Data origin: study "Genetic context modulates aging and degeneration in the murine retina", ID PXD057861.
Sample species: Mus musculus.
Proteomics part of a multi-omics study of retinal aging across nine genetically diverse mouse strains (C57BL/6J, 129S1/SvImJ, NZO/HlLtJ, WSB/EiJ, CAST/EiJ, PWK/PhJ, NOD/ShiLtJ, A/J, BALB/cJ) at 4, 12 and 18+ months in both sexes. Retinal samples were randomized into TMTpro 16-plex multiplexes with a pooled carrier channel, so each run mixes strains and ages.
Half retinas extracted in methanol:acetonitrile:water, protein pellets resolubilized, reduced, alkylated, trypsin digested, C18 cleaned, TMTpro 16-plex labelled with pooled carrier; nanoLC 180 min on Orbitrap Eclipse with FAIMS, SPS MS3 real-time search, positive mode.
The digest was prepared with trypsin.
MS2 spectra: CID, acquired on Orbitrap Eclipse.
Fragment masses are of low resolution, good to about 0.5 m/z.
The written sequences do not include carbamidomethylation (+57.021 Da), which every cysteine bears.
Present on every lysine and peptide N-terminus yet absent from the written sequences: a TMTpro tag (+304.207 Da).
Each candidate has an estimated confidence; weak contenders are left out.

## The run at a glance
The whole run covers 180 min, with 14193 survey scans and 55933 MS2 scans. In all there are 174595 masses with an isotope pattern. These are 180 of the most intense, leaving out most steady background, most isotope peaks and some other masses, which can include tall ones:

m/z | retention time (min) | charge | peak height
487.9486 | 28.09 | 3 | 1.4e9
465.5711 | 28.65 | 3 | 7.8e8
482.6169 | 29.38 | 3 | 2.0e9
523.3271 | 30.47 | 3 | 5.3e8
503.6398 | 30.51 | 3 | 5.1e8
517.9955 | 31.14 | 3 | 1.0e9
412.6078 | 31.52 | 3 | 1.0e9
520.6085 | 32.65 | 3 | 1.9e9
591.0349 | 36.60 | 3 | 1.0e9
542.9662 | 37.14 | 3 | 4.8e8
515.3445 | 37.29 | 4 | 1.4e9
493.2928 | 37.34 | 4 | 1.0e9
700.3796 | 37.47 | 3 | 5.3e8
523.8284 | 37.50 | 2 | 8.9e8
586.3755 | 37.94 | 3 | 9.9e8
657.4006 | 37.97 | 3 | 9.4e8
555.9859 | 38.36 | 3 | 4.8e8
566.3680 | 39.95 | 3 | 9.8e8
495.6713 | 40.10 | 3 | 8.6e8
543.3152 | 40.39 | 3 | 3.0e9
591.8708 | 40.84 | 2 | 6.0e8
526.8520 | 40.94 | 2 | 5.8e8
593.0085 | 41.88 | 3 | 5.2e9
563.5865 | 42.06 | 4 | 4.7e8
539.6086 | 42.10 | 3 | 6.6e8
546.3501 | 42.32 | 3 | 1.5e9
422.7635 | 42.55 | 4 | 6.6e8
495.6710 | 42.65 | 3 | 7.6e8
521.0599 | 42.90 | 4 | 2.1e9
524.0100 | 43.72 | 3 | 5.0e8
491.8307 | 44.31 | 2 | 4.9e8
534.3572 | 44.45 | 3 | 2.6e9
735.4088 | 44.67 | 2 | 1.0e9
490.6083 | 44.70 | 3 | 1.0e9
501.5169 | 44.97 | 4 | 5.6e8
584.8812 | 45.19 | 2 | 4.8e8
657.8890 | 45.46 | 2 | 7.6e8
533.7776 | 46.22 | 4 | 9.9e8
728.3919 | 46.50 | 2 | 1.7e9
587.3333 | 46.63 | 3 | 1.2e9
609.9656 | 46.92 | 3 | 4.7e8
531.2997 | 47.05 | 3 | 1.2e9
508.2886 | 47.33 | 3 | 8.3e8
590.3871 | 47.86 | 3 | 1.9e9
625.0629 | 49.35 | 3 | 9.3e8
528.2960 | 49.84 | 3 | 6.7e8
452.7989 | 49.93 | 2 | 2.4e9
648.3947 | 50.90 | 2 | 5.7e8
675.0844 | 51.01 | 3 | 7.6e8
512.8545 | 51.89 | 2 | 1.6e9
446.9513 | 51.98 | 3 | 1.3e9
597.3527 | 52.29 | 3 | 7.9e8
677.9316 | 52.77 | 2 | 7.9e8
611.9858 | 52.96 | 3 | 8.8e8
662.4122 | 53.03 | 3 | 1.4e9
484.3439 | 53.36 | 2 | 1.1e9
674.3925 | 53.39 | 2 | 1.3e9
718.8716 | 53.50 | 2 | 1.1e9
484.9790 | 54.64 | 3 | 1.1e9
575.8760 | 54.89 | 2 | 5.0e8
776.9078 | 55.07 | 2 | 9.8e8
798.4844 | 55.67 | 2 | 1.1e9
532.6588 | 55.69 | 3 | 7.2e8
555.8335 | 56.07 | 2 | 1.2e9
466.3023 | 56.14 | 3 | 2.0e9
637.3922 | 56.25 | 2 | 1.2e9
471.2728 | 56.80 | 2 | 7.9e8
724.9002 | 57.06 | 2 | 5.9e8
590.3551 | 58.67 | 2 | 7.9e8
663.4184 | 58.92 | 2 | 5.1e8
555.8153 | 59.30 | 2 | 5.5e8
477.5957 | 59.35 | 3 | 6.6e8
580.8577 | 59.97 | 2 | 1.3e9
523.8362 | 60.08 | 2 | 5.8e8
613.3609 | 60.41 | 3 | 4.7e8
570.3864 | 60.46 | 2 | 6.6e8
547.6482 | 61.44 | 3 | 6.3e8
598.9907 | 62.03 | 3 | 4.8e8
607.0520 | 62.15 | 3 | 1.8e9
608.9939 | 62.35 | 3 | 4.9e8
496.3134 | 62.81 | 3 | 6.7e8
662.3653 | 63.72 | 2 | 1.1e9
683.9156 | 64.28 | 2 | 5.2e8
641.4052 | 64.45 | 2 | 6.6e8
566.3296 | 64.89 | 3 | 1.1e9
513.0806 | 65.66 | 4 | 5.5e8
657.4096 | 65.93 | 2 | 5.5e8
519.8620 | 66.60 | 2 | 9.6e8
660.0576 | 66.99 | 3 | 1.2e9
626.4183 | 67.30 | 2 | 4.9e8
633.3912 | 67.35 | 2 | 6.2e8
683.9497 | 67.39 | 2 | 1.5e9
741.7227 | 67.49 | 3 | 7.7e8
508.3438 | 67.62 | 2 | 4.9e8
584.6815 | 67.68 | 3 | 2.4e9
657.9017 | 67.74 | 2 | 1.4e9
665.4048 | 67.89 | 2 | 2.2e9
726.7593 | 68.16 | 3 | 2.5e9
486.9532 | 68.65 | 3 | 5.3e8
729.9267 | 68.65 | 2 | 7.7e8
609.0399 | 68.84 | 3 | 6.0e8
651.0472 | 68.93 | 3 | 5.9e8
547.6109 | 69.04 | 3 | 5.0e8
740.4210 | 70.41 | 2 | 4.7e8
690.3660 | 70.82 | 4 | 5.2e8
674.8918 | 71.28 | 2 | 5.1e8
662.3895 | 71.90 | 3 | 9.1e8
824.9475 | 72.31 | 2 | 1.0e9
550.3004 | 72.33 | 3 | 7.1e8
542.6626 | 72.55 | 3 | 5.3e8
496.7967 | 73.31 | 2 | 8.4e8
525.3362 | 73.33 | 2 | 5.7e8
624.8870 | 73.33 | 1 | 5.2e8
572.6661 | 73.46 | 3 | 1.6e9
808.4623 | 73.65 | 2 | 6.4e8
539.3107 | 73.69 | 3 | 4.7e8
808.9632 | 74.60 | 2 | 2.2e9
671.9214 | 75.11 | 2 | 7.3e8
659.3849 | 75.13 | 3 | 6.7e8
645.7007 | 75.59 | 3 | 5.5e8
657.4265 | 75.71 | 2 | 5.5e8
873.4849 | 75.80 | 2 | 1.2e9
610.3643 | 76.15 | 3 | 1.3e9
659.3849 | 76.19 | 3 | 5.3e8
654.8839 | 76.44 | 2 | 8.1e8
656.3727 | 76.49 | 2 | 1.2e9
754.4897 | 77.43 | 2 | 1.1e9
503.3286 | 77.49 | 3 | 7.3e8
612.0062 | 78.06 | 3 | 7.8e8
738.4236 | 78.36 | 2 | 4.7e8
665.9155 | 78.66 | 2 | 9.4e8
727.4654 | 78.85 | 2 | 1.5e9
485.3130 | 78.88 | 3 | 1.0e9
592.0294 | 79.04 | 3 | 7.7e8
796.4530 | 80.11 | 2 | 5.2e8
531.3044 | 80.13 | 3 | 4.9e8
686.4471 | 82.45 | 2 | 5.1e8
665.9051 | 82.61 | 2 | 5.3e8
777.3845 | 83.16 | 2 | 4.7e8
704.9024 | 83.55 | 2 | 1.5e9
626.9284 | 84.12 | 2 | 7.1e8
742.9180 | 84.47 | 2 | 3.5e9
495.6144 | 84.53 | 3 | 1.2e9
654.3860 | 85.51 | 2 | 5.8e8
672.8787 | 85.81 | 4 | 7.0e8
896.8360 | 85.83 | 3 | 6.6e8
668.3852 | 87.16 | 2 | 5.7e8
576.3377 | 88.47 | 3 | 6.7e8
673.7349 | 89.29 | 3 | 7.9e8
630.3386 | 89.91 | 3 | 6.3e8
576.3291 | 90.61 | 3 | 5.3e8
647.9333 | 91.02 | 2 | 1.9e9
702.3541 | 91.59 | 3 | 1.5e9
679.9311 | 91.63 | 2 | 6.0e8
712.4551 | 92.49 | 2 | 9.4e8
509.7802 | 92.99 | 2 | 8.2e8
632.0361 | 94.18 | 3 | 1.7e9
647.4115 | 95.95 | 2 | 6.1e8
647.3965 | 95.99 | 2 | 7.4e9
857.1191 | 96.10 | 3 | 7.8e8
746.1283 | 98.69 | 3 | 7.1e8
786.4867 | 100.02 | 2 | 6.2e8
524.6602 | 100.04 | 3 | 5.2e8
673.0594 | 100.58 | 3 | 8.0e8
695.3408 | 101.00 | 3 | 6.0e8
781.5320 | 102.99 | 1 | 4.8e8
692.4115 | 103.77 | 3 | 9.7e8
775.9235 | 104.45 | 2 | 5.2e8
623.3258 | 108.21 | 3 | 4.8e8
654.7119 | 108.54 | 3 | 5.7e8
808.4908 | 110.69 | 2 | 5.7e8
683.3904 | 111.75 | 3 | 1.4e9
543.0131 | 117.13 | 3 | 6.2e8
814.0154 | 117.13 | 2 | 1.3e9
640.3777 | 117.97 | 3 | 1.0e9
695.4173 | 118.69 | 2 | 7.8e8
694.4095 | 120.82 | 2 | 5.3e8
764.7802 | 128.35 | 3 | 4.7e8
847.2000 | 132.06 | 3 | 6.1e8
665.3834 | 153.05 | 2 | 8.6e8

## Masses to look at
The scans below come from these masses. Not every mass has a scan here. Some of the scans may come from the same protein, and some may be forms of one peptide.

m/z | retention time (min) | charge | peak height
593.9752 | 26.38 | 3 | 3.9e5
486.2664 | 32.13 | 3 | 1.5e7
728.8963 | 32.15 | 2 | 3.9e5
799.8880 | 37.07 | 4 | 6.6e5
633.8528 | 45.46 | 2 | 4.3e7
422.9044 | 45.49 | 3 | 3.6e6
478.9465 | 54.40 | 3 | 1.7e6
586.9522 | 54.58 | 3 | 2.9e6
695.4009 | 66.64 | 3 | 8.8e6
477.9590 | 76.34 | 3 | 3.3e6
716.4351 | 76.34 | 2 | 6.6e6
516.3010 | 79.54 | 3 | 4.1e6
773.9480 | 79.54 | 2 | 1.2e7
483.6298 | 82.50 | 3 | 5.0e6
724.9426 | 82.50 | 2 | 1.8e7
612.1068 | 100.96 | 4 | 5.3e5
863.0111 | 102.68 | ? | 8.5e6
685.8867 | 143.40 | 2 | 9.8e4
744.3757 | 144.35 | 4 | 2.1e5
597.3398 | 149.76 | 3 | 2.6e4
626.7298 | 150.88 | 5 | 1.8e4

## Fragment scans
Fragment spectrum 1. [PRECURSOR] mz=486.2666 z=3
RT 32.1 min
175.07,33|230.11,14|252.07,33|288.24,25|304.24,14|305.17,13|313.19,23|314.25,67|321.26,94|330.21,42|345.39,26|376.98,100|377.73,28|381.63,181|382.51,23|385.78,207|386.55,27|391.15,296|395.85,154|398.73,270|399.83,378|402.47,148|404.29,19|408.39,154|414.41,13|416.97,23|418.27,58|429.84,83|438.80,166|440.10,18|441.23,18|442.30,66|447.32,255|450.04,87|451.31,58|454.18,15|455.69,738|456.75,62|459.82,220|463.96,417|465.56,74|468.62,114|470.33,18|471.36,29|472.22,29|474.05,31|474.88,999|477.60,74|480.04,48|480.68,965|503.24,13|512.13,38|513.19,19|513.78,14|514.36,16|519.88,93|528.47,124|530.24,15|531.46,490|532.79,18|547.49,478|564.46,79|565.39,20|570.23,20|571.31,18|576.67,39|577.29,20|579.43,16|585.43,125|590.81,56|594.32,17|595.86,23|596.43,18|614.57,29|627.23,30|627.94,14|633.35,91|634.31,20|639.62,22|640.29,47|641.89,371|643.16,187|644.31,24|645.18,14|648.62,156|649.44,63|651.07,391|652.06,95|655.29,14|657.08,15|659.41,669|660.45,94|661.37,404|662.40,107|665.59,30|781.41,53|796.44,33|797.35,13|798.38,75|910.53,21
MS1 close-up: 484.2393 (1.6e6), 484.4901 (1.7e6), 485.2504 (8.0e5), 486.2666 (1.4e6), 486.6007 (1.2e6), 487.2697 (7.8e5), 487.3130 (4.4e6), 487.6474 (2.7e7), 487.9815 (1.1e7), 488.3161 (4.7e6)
Candidate: LENHQENLR
Confidence in the match: 0.99
Other contenders: none found
Protein: Cell growth-regulating nucleolar protein (Lyar, Q08288)
Peak assignments: y2 = 288.24, y5-H2O^2 = 321.26, y6^2 = 398.73, b4^2 = 399.83, y3 = 402.47, y7^2 = 455.69, b5^2 = 463.96, precursor-H2O^3 = 480.68, b6^2 = 528.47, y4 = 531.46, b2 = 547.49, b7^2 = 585.43, b8^2 = 641.89, y5 = 659.41, y5 iso1 = 660.45, b3 = 661.37, b3 iso1 = 662.40, y6 = 796.44, y6 iso1 = 797.35, y7 = 910.53

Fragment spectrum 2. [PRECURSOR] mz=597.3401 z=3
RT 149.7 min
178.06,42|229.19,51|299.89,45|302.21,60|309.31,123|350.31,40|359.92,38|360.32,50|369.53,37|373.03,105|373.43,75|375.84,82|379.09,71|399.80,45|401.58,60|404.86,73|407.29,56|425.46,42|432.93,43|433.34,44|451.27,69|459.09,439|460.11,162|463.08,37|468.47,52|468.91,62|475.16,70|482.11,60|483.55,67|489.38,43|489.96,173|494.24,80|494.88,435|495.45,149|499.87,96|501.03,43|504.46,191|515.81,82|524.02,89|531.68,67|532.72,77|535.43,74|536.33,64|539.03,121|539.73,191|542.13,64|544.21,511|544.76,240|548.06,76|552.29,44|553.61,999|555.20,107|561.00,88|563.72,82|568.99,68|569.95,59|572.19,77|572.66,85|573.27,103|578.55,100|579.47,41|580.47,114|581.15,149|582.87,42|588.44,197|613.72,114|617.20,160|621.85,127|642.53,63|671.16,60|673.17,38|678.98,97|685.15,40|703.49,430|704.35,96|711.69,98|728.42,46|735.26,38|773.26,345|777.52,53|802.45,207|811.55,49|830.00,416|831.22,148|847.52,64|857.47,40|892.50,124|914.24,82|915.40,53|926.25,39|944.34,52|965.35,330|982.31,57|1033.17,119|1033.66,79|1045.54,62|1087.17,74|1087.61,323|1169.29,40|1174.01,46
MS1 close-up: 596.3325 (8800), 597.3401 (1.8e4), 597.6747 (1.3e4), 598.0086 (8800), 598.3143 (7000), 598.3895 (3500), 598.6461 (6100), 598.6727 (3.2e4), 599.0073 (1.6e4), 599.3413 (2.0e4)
Candidate: QALQGDAVPVFDLL
Confidence in the match: 0.90
Other contenders: none found
Protein: 6-phosphogluconolactonase (Pgls, Q9CQ60)
Peak assignments: b3^2 = 309.31, y3 = 360.32, b1 = 433.34, b7^2 = 494.88, b2 = 504.46, b8^2 = 544.21, b3 = 617.20, y6 = 703.49, y6 iso1 = 704.35, b4-NH3 = 728.42, b12^2 = 773.26, y7 or b5 = 802.45, b13^2 = 830.00, y10 = 1045.54, b8 = 1087.61

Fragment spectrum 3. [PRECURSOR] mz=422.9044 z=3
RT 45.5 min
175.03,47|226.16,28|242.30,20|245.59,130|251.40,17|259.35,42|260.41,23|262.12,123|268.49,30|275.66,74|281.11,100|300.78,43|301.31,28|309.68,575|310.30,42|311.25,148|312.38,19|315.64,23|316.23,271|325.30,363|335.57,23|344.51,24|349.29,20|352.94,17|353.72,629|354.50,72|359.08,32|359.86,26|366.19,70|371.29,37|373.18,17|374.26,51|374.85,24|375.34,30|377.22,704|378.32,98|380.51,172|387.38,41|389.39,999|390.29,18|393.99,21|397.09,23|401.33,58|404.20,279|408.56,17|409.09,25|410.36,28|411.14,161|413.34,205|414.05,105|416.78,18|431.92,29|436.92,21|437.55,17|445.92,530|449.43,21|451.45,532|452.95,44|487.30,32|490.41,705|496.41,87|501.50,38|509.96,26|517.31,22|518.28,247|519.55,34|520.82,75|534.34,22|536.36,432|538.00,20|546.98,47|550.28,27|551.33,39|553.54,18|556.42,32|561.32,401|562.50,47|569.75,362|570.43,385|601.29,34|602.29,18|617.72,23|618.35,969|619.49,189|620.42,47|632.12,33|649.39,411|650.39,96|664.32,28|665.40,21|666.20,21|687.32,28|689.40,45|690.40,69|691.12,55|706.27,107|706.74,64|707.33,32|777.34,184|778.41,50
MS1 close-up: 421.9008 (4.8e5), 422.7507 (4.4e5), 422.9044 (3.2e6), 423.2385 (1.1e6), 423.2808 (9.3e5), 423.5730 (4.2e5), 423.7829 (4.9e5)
Candidate: GSSIGAIDSR
Confidence in the match: 0.99
Other contenders: none found
Protein: Citrate synthase, mitochondrial (Cs, Q9CZU6)
Peak assignments: y4^2 = 245.59, y2 = 262.12, y5^2 = 281.11, y6^2 = 309.68, b5^2 = 353.72, y3 = 377.22, y3 iso1 = 378.32, b6-H2O^2 = 380.51, b6^2 = 389.39, b7^2 = 445.92, y4 = 490.41, b3-H2O = 518.28, b3 = 536.36, y5 = 561.32, y5 iso1 = 562.50, y6 = 618.35, y6 iso1 = 619.49, b4 = 649.39, b4 iso1 = 650.39, b6 = 777.34, b6 iso1 = 778.41

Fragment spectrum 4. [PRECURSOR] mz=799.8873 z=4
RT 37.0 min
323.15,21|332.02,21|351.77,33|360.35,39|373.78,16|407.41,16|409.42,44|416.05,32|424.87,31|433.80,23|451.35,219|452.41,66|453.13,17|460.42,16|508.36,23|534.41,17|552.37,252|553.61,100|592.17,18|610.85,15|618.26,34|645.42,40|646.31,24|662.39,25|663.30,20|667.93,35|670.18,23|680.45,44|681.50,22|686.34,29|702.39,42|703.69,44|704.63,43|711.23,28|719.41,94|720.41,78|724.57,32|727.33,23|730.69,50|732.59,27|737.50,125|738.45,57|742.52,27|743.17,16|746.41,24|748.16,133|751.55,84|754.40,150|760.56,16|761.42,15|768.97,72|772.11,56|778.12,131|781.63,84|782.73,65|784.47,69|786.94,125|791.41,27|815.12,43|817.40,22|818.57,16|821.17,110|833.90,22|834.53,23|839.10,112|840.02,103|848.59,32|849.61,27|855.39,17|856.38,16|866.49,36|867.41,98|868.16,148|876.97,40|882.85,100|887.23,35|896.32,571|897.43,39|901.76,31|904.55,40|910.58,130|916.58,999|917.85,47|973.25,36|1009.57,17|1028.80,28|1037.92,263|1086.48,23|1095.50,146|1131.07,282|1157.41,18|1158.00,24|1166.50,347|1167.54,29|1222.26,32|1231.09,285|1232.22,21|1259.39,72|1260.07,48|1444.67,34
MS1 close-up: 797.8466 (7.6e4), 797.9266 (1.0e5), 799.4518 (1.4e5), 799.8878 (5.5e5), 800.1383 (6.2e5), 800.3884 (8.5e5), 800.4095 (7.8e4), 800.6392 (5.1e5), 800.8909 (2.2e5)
Candidate: AQGGQASEEGADRN[Deamidated]GGPGEDAAEGQTK
Confidence in the match: 0.75
Other contenders: none found
Protein: Cell growth-regulating nucleolar protein (Lyar, Q08288), if the peptide is right
Peak assignments: y1 = 451.35, y1 iso1 = 452.41, y2 = 552.37, b4 = 618.26, y3 = 680.45, y3 iso1 = 681.50, y4-H2O = 719.41, y4 = 737.50, y4 iso1 = 738.45, b5 = 746.41, b13^2 = 781.63, b6 = 817.40, b14^2 = 839.10, y5-H2O = 848.59, y5 = 866.49, b15^2 = 867.41, y15^2 or b16^2 = 896.32, b7 = 904.55, b19^2 = 1037.92, b22^2 = 1166.50

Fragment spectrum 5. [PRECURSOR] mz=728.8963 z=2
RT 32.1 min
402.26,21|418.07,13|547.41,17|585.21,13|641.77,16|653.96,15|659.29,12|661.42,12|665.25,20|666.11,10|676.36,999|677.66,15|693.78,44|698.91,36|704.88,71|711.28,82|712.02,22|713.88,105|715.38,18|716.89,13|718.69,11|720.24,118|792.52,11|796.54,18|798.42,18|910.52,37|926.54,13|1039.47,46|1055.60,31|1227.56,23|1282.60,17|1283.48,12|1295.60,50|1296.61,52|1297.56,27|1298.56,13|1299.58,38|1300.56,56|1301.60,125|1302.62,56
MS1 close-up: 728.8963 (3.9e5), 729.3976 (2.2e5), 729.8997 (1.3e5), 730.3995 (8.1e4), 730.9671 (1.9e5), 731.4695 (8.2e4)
Same neutral mass as scan 1, in a different charge state and at about the same time. The peaks in common include scan 1's b3, y3 and y7.
Candidate: LENHQENLR
Confidence in the match: 0.90
Other contenders: none found
Protein: Cell growth-regulating nucleolar protein (Lyar, Q08288)
Peak assignments: y3 = 402.26, b3 = 661.42, precursor-H2O^2 = 720.24, b4 = 798.42, y7 = 910.52, b5 = 926.54, y8 = 1039.47, b6 = 1055.60

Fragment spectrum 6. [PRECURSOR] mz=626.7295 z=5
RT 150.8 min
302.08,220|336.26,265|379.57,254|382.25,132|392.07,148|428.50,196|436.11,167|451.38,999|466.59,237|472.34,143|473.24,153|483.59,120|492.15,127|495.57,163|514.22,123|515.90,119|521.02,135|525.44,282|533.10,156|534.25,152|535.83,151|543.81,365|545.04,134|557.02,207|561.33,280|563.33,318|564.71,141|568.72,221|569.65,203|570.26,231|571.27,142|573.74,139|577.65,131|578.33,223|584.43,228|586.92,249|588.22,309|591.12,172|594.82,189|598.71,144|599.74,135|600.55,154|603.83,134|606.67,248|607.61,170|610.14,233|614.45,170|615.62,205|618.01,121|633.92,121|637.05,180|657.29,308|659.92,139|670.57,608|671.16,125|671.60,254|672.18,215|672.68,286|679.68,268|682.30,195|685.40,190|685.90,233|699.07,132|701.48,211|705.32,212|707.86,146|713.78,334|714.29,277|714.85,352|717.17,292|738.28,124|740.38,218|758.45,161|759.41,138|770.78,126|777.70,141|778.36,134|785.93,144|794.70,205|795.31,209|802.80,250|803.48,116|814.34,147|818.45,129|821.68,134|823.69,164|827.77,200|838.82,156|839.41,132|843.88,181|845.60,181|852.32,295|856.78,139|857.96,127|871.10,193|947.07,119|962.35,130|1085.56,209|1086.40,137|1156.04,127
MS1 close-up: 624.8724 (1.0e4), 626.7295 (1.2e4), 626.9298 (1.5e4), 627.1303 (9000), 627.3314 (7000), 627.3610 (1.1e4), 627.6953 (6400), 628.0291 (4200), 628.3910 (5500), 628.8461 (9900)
Candidate: GPELGPETSMEGDVLDTLEALGYK
Confidence in the match: 0.90
Other contenders: none found
Protein: Protein FAM98B (Fam98b, Q80VD1)
Peak assignments: y1 = 451.38, b3 = 588.22, y2 = 614.45, y9^2 = 657.29, b4 = 701.48, b5 = 758.45, b8 = 1085.56, b8 iso1 = 1086.40

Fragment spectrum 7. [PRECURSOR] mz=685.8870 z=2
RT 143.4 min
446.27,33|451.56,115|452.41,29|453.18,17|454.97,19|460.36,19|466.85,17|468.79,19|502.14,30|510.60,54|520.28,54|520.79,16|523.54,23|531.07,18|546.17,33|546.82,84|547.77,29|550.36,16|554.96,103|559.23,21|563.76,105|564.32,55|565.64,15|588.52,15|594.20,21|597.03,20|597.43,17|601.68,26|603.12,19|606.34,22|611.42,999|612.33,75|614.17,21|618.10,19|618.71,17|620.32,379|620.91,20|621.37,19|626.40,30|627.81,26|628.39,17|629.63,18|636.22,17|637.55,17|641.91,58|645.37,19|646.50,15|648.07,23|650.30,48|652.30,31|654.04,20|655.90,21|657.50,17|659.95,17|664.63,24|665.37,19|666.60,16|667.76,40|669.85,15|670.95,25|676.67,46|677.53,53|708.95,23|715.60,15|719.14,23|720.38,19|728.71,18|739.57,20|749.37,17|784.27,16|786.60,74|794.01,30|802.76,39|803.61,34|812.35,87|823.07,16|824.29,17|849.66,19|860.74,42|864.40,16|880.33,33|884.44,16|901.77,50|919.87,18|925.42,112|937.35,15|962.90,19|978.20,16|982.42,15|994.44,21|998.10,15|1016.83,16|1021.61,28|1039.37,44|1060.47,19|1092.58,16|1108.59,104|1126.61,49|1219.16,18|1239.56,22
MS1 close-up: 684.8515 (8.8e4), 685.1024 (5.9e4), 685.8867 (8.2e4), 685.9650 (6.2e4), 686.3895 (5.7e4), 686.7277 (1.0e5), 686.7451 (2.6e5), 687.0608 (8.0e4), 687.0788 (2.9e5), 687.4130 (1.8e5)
Candidate: FSSWIGGSIL
Confidence in the match: 0.90
Other contenders: none found
Protein: Actin-like protein 6A (Actl6a, Q9Z2N8)
Peak assignments: y5 = 446.27, y6 = 559.23, b3 = 626.40, b4 = 812.35, b5 = 925.42, b7-H2O = 1021.61, b7 = 1039.37, b8-H2O = 1108.59, b8 = 1126.61, b9 = 1239.56

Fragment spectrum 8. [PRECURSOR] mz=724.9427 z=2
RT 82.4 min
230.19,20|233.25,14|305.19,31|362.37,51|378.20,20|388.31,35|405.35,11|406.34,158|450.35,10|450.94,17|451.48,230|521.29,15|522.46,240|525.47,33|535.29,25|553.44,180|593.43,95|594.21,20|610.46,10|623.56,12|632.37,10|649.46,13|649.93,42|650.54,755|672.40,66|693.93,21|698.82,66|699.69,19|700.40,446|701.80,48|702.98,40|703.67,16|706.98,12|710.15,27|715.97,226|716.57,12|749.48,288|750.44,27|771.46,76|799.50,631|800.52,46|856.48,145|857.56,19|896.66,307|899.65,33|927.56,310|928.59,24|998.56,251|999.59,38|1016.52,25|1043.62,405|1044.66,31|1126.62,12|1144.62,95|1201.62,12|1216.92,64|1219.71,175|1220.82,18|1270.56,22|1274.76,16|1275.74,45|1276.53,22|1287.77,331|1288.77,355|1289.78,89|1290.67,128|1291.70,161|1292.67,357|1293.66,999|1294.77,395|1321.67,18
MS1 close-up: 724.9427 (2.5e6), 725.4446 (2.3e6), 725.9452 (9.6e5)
Candidate: TFFVGAAK
Confidence in the match: 0.99
Other contenders: none found
Protein: Fas apoptotic inhibitory molecule 1 (Faim, Q9WUD8)
Peak assignments: b1 = 406.34, y1 = 451.48, y2 or y7^2 = 522.46, a2 = 525.47, b2-H2O = 535.29, b2 = 553.44, y3 = 593.43, y4 = 650.54, a3 = 672.40, b3 = 700.40, precursor-H2O^2 = 715.97, y5 = 749.48, y5 iso1 = 750.44, a4 = 771.46, b4 = 799.50, b4 iso1 = 800.52, b5 = 856.48, b5 iso1 = 857.56, y6 = 896.66, a6 = 899.65, b6 = 927.56, b6 iso1 = 928.59, b7 = 998.56, b7 iso1 = 999.59, y7 = 1043.62, y7 iso1 = 1044.66

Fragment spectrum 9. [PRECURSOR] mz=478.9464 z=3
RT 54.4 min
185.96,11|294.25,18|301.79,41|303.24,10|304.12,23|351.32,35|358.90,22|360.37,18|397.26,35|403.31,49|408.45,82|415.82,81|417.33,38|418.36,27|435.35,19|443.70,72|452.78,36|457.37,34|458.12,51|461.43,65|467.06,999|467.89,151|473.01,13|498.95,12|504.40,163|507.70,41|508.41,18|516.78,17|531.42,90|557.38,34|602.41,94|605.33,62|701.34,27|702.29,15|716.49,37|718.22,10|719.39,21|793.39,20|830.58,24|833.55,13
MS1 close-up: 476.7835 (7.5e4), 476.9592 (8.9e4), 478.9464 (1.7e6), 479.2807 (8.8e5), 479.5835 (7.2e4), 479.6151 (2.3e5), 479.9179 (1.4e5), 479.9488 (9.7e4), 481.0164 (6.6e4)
Candidate: LIANNTTVER
Confidence in the match: 0.99
Other contenders: none found
Protein: Actin-like protein 6A (Actl6a, Q9Z2N8)
Peak assignments: y2 = 304.12, y6-H2O^2 = 351.32, y3 = 403.31, y7-H2O^2 = 408.45, b5^2 = 415.82, y7^2 = 417.33, b1 = 418.36, y8^2 = 452.78, b6-H2O^2 = 457.37, y4 = 504.40, b2 = 531.42, b8-H2O^2 = 557.38, b3 = 602.41, y5 = 605.33, y6-H2O = 701.34, y6-H2O iso1 = 702.29, b4 = 716.49, y6 = 719.39, b5 = 830.58

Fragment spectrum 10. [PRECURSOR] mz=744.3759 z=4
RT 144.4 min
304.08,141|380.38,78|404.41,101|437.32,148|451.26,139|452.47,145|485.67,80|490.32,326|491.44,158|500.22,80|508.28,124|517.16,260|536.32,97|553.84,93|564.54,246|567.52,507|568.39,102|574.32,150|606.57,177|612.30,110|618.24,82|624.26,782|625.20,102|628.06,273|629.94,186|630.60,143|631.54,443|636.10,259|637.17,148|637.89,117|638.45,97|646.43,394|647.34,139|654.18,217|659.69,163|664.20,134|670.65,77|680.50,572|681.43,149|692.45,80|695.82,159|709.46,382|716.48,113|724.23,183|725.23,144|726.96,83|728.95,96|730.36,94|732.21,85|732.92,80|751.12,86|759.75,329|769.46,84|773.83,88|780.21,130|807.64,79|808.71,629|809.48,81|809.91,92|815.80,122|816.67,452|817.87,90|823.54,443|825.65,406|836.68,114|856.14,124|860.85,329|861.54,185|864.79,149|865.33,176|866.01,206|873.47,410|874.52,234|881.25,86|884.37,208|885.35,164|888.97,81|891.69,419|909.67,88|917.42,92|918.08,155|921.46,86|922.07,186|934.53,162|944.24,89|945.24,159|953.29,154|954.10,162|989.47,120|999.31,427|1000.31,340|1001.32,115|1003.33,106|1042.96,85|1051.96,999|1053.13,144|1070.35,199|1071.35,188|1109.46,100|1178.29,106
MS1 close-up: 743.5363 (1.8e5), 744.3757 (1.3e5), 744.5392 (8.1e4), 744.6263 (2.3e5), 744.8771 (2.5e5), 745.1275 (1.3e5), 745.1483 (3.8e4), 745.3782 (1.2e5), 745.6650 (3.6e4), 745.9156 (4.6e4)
Candidate: VIEINPYLLGTMAGGAADCSFWER
Confidence in the match: 0.99
Other contenders: none found
Protein: Proteasome subunit beta type-5 (Psmb5, O55234)
Peak assignments: y2 = 304.08, b4^2 = 380.38, b1 = 404.41, y3 = 490.32, y7^2 = 500.22, b3 = 646.43, b3 iso1 = 647.34, y5 = 724.23, y15^2 = 808.71, b13^2 = 860.85, y16^2 = 864.79, b5 = 873.47, b5 iso1 = 874.52, y6 = 884.37, b14^2 = 888.97, y17^2 = 921.46, b16^2 = 953.29, y7 = 999.31, y7 iso1 = 1000.31, y19^2 = 1051.96, y8 = 1070.35

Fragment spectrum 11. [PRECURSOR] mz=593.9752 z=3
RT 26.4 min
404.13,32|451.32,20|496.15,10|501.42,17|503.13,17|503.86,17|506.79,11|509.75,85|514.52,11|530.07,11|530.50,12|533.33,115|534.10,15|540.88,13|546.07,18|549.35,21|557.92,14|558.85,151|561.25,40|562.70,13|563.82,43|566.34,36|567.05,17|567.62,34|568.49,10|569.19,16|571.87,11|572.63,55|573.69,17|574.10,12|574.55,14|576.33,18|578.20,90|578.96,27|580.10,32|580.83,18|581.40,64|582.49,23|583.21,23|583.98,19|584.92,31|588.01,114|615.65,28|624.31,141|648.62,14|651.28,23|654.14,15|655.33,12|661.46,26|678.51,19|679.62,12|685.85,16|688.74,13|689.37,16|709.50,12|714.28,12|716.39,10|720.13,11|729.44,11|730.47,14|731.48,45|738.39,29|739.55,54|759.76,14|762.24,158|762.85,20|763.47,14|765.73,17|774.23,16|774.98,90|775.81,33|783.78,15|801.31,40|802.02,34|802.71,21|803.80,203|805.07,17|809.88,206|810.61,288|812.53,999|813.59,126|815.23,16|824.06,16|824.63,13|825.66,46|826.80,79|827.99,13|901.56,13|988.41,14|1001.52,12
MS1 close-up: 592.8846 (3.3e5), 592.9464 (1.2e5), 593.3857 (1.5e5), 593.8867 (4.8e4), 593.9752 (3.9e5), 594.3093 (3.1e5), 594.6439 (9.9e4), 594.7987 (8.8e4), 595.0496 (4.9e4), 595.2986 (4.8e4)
Candidate: VEQNSRPVSCSGR
Confidence in the match: 0.99
Other contenders: none found
Protein: Actin nucleation-promoting factor WASL (Wasl, Q91YD9)
Peak assignments: b1 = 404.13, b6^2 = 509.75, b2 = 533.33, y5 = 566.34, precursor-H2O^3 = 588.01, y11^2 = 624.31, b9^2 = 651.28, b3 = 661.46, b10^2 = 731.48, y7 = 762.24, b11^2 = 774.98, b12^2 = 803.80

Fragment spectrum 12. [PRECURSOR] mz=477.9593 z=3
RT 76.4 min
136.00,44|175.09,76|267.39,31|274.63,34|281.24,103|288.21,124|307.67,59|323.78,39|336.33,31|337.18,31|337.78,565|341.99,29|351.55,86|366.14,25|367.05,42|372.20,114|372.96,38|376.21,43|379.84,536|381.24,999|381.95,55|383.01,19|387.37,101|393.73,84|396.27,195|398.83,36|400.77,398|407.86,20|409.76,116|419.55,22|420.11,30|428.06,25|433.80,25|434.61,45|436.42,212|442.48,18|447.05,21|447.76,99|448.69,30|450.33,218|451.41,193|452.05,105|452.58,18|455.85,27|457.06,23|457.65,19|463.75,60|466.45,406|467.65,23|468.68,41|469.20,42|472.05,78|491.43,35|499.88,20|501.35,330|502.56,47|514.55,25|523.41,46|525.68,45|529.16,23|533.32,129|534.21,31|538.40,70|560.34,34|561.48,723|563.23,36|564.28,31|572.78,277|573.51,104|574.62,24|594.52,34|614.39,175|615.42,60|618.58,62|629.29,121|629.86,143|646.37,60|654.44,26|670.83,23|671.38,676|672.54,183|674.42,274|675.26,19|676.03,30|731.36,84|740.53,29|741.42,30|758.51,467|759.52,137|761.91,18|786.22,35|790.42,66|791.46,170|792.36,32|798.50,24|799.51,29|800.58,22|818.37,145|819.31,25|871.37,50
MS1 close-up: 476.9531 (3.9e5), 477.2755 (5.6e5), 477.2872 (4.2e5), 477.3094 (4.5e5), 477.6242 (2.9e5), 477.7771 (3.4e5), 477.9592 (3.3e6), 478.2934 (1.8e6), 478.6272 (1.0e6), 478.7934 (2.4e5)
Candidate: AGQISGLNVLR
Confidence in the match: 0.99
Other contenders: none found
Protein: Stress-70 protein, mitochondrial (Hspa9, P38647)
Peak assignments: y1 = 175.09, b3^2 = 281.24, y2 = 288.21, y5^2 = 307.67, b4^2 = 337.78, b5-H2O^2 = 372.20, b1 = 376.21, y7^2 = 379.84, b5^2 = 381.24, y3 = 387.37, b6-H2O^2 = 400.77, b6^2 = 409.76, y8^2 = 436.42, b7^2 = 466.45, y4 = 501.35, a3 = 533.32, b3 = 561.48, b9^2 = 572.78, y5 = 614.39, y5 iso1 = 615.42, b10^2 = 629.86, y6 = 671.38, y6 iso1 = 672.54, b4 = 674.42, b4 iso1 = 675.26, y7 = 758.51, y7 iso1 = 759.52, b6 = 818.37, b6 iso1 = 819.31

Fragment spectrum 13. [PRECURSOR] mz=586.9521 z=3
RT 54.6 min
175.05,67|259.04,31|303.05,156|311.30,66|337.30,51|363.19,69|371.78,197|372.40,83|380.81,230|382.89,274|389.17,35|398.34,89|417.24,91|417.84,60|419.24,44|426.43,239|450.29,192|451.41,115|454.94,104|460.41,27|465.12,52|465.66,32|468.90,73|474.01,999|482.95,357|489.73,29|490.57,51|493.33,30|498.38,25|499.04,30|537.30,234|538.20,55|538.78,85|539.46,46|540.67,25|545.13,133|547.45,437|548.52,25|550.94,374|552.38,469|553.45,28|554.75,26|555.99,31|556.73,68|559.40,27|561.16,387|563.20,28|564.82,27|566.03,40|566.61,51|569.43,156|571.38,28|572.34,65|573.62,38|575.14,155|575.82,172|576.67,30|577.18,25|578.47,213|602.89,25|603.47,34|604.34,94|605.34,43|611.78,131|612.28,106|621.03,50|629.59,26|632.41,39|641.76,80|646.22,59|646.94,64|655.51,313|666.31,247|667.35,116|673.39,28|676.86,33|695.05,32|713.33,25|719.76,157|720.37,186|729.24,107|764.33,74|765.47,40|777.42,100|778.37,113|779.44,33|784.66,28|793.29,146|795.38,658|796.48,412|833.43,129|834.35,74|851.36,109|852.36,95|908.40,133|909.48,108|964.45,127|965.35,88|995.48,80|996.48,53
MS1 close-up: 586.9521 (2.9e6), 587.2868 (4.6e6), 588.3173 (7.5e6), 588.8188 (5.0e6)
Candidate: NANCSIEESFQR
Confidence in the match: 0.99
Other contenders: none found
Protein: Hydroxymethylglutaryl-CoA lyase, mitochondrial (Hmgcl, P38060)
Peak assignments: y1 = 175.05, y2 = 303.05, y6^2 = 398.34, b1 = 419.24, y3 = 450.29, y7^2 = 454.94, b6-H2O^2 = 474.01, b6^2 = 482.95, y8^2 = 498.38, y4 = 537.30, y4 iso1 = 538.20, b7^2 = 547.45, y9-H2O^2 = 569.43, y9^2 = 578.47, b3 = 604.34, b3 iso1 = 605.34, b8^2 = 611.78, b9^2 = 655.51, y5 = 666.31, y5 iso1 = 667.35, b4 = 764.33, b4 iso1 = 765.47, y6-NH3 = 778.37, y6-NH3 iso1 = 779.44, y6 = 795.38, y6 iso1 = 796.48, b5-H2O = 833.43, b5 = 851.36, y7 = 908.40, b6 = 964.45, b6 iso1 = 965.35, y8 = 995.48, y8 iso1 = 996.48

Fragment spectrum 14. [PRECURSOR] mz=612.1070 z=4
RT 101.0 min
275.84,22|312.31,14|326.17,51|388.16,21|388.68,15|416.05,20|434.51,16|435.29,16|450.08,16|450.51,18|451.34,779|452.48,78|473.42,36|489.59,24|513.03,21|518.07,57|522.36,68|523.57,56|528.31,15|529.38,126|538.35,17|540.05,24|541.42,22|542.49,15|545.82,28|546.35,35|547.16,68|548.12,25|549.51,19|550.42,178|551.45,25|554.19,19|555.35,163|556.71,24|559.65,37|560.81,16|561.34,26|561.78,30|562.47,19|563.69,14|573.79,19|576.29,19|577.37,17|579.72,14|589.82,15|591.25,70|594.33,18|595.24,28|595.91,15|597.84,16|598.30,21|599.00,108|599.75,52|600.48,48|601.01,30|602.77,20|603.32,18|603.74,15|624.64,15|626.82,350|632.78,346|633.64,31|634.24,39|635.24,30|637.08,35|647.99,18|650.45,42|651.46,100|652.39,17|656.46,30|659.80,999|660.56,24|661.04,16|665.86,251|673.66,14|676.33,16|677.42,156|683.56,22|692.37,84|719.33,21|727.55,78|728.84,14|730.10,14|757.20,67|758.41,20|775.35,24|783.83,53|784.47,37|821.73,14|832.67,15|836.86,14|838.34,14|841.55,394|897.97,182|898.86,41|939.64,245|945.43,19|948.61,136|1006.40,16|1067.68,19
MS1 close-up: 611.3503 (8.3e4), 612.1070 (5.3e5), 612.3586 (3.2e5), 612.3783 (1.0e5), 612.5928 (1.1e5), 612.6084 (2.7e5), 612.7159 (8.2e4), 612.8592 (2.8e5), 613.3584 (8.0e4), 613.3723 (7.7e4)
Candidate: EVPNTVHLMQLDITVK
Confidence in the match: 0.99
Other contenders: none found
Protein: NADH dehydrogenase [ubiquinone] 1 alpha subcomplex subunit 6 (Ndufa6, Q9CQZ5)
Peak assignments: y1 = 451.34, y1 iso1 = 452.48, y2 = 550.42, y2 iso1 = 551.45, y8^2 = 626.82, y3 = 651.46, y3 iso1 = 652.39, b12^2 = 841.55, b13^2 = 897.97, b14-H2O^2 = 939.64, b14^2 = 948.61

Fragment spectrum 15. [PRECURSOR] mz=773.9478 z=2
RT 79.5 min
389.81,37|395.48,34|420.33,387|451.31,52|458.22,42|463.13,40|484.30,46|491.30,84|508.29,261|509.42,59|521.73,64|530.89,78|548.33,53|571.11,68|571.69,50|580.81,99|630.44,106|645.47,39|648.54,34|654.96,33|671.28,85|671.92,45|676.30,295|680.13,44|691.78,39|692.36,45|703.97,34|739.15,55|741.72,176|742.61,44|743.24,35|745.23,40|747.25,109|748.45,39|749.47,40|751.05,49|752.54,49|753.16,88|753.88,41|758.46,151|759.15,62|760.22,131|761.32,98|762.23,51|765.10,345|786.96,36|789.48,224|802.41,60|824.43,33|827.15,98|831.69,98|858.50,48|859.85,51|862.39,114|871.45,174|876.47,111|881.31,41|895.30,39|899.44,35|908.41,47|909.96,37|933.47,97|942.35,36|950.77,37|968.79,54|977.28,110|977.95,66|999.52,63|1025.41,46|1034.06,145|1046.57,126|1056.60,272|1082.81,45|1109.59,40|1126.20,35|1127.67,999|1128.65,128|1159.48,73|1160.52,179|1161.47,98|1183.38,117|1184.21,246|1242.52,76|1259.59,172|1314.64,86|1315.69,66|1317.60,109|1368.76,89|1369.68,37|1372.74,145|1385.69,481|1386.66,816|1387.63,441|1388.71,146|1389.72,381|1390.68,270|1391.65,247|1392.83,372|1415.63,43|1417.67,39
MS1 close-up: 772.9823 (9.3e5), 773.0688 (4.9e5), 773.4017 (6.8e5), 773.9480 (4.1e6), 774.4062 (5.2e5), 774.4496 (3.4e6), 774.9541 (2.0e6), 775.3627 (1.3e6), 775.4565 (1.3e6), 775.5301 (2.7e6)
Relative to scan 12, this peptide measures about 115.02 Da heavier. Recurring here: scan 12's y6 and y7. Shifted by that mass: that scan's b1 to 491.30 (b2 here), b3 to 676.30 (b4 here), b4 to 789.48 (b5 here), b6 to 933.47 (b7 here).
Candidate: DAGQISGLNVLR
Confidence in the match: 0.99
Other contenders: none found
Protein: Stress-70 protein, mitochondrial (Hspa9, P38647)
Peak assignments: b1 = 420.33, y4-NH3 = 484.30, b2 = 491.30, b3 = 548.33, y6 = 671.28, b4 = 676.30, y7 = 758.46, precursor-H2O^2 = 765.10, b5 = 789.48, b6-H2O = 858.50, y8 = 871.45, b6 = 876.47, b7 = 933.47, y9 = 999.52, b8 = 1046.57, y10 = 1056.60, y11-H2O = 1109.59, y11 = 1127.67, y11 iso1 = 1128.65, b9 = 1160.52, b9 iso1 = 1161.47, b10 = 1259.59, b11 = 1372.74

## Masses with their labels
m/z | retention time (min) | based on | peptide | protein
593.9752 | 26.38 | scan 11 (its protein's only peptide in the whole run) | VEQNSRPVSCSGR | Wasl (rests on one peptide)
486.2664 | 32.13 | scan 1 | LENHQENLR | Lyar
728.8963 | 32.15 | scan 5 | LENHQENLR | Lyar
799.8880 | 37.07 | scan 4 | AQGGQASEEGADRN[Deamidated]GGPGEDAAEGQTK (uncertain) | Lyar, if the peptide is right
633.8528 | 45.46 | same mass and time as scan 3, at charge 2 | GSSIGAIDSR | Cs
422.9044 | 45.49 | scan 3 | GSSIGAIDSR | Cs
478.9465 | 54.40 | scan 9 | LIANNTTVER | Actl6a
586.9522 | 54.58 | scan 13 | NANCSIEESFQR | Hmgcl
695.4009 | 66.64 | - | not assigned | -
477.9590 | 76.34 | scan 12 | AGQISGLNVLR | Hspa9
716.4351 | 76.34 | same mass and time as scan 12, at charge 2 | AGQISGLNVLR | Hspa9
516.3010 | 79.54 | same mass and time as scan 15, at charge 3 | DAGQISGLNVLR | Hspa9
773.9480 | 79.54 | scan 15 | DAGQISGLNVLR | Hspa9
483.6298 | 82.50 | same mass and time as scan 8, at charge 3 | TFFVGAAK | Faim
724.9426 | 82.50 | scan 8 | TFFVGAAK | Faim
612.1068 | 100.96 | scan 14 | EVPNTVHLMQLDITVK | Ndufa6
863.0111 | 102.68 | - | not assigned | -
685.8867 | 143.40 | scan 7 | FSSWIGGSIL | Actl6a
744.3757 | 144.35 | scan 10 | VIEINPYLLGTMAGGAADCSFWER | Psmb5
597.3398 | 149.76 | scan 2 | QALQGDAVPVFDLL | Pgls
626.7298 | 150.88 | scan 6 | GPELGPETSMEGDVLDTLEALGYK | Fam98b

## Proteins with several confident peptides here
- Scans 7 and 9: 2 peptides of Actin-like protein 6A (Actl6a, Q9Z2N8). These scans cover residues 380-389 and 391-400 of its 429 residues.
- Scans 12 and 15: 2 peptides of Stress-70 protein, mitochondrial (Hspa9, P38647). These scans cover residues 207-218 of its 679 residues.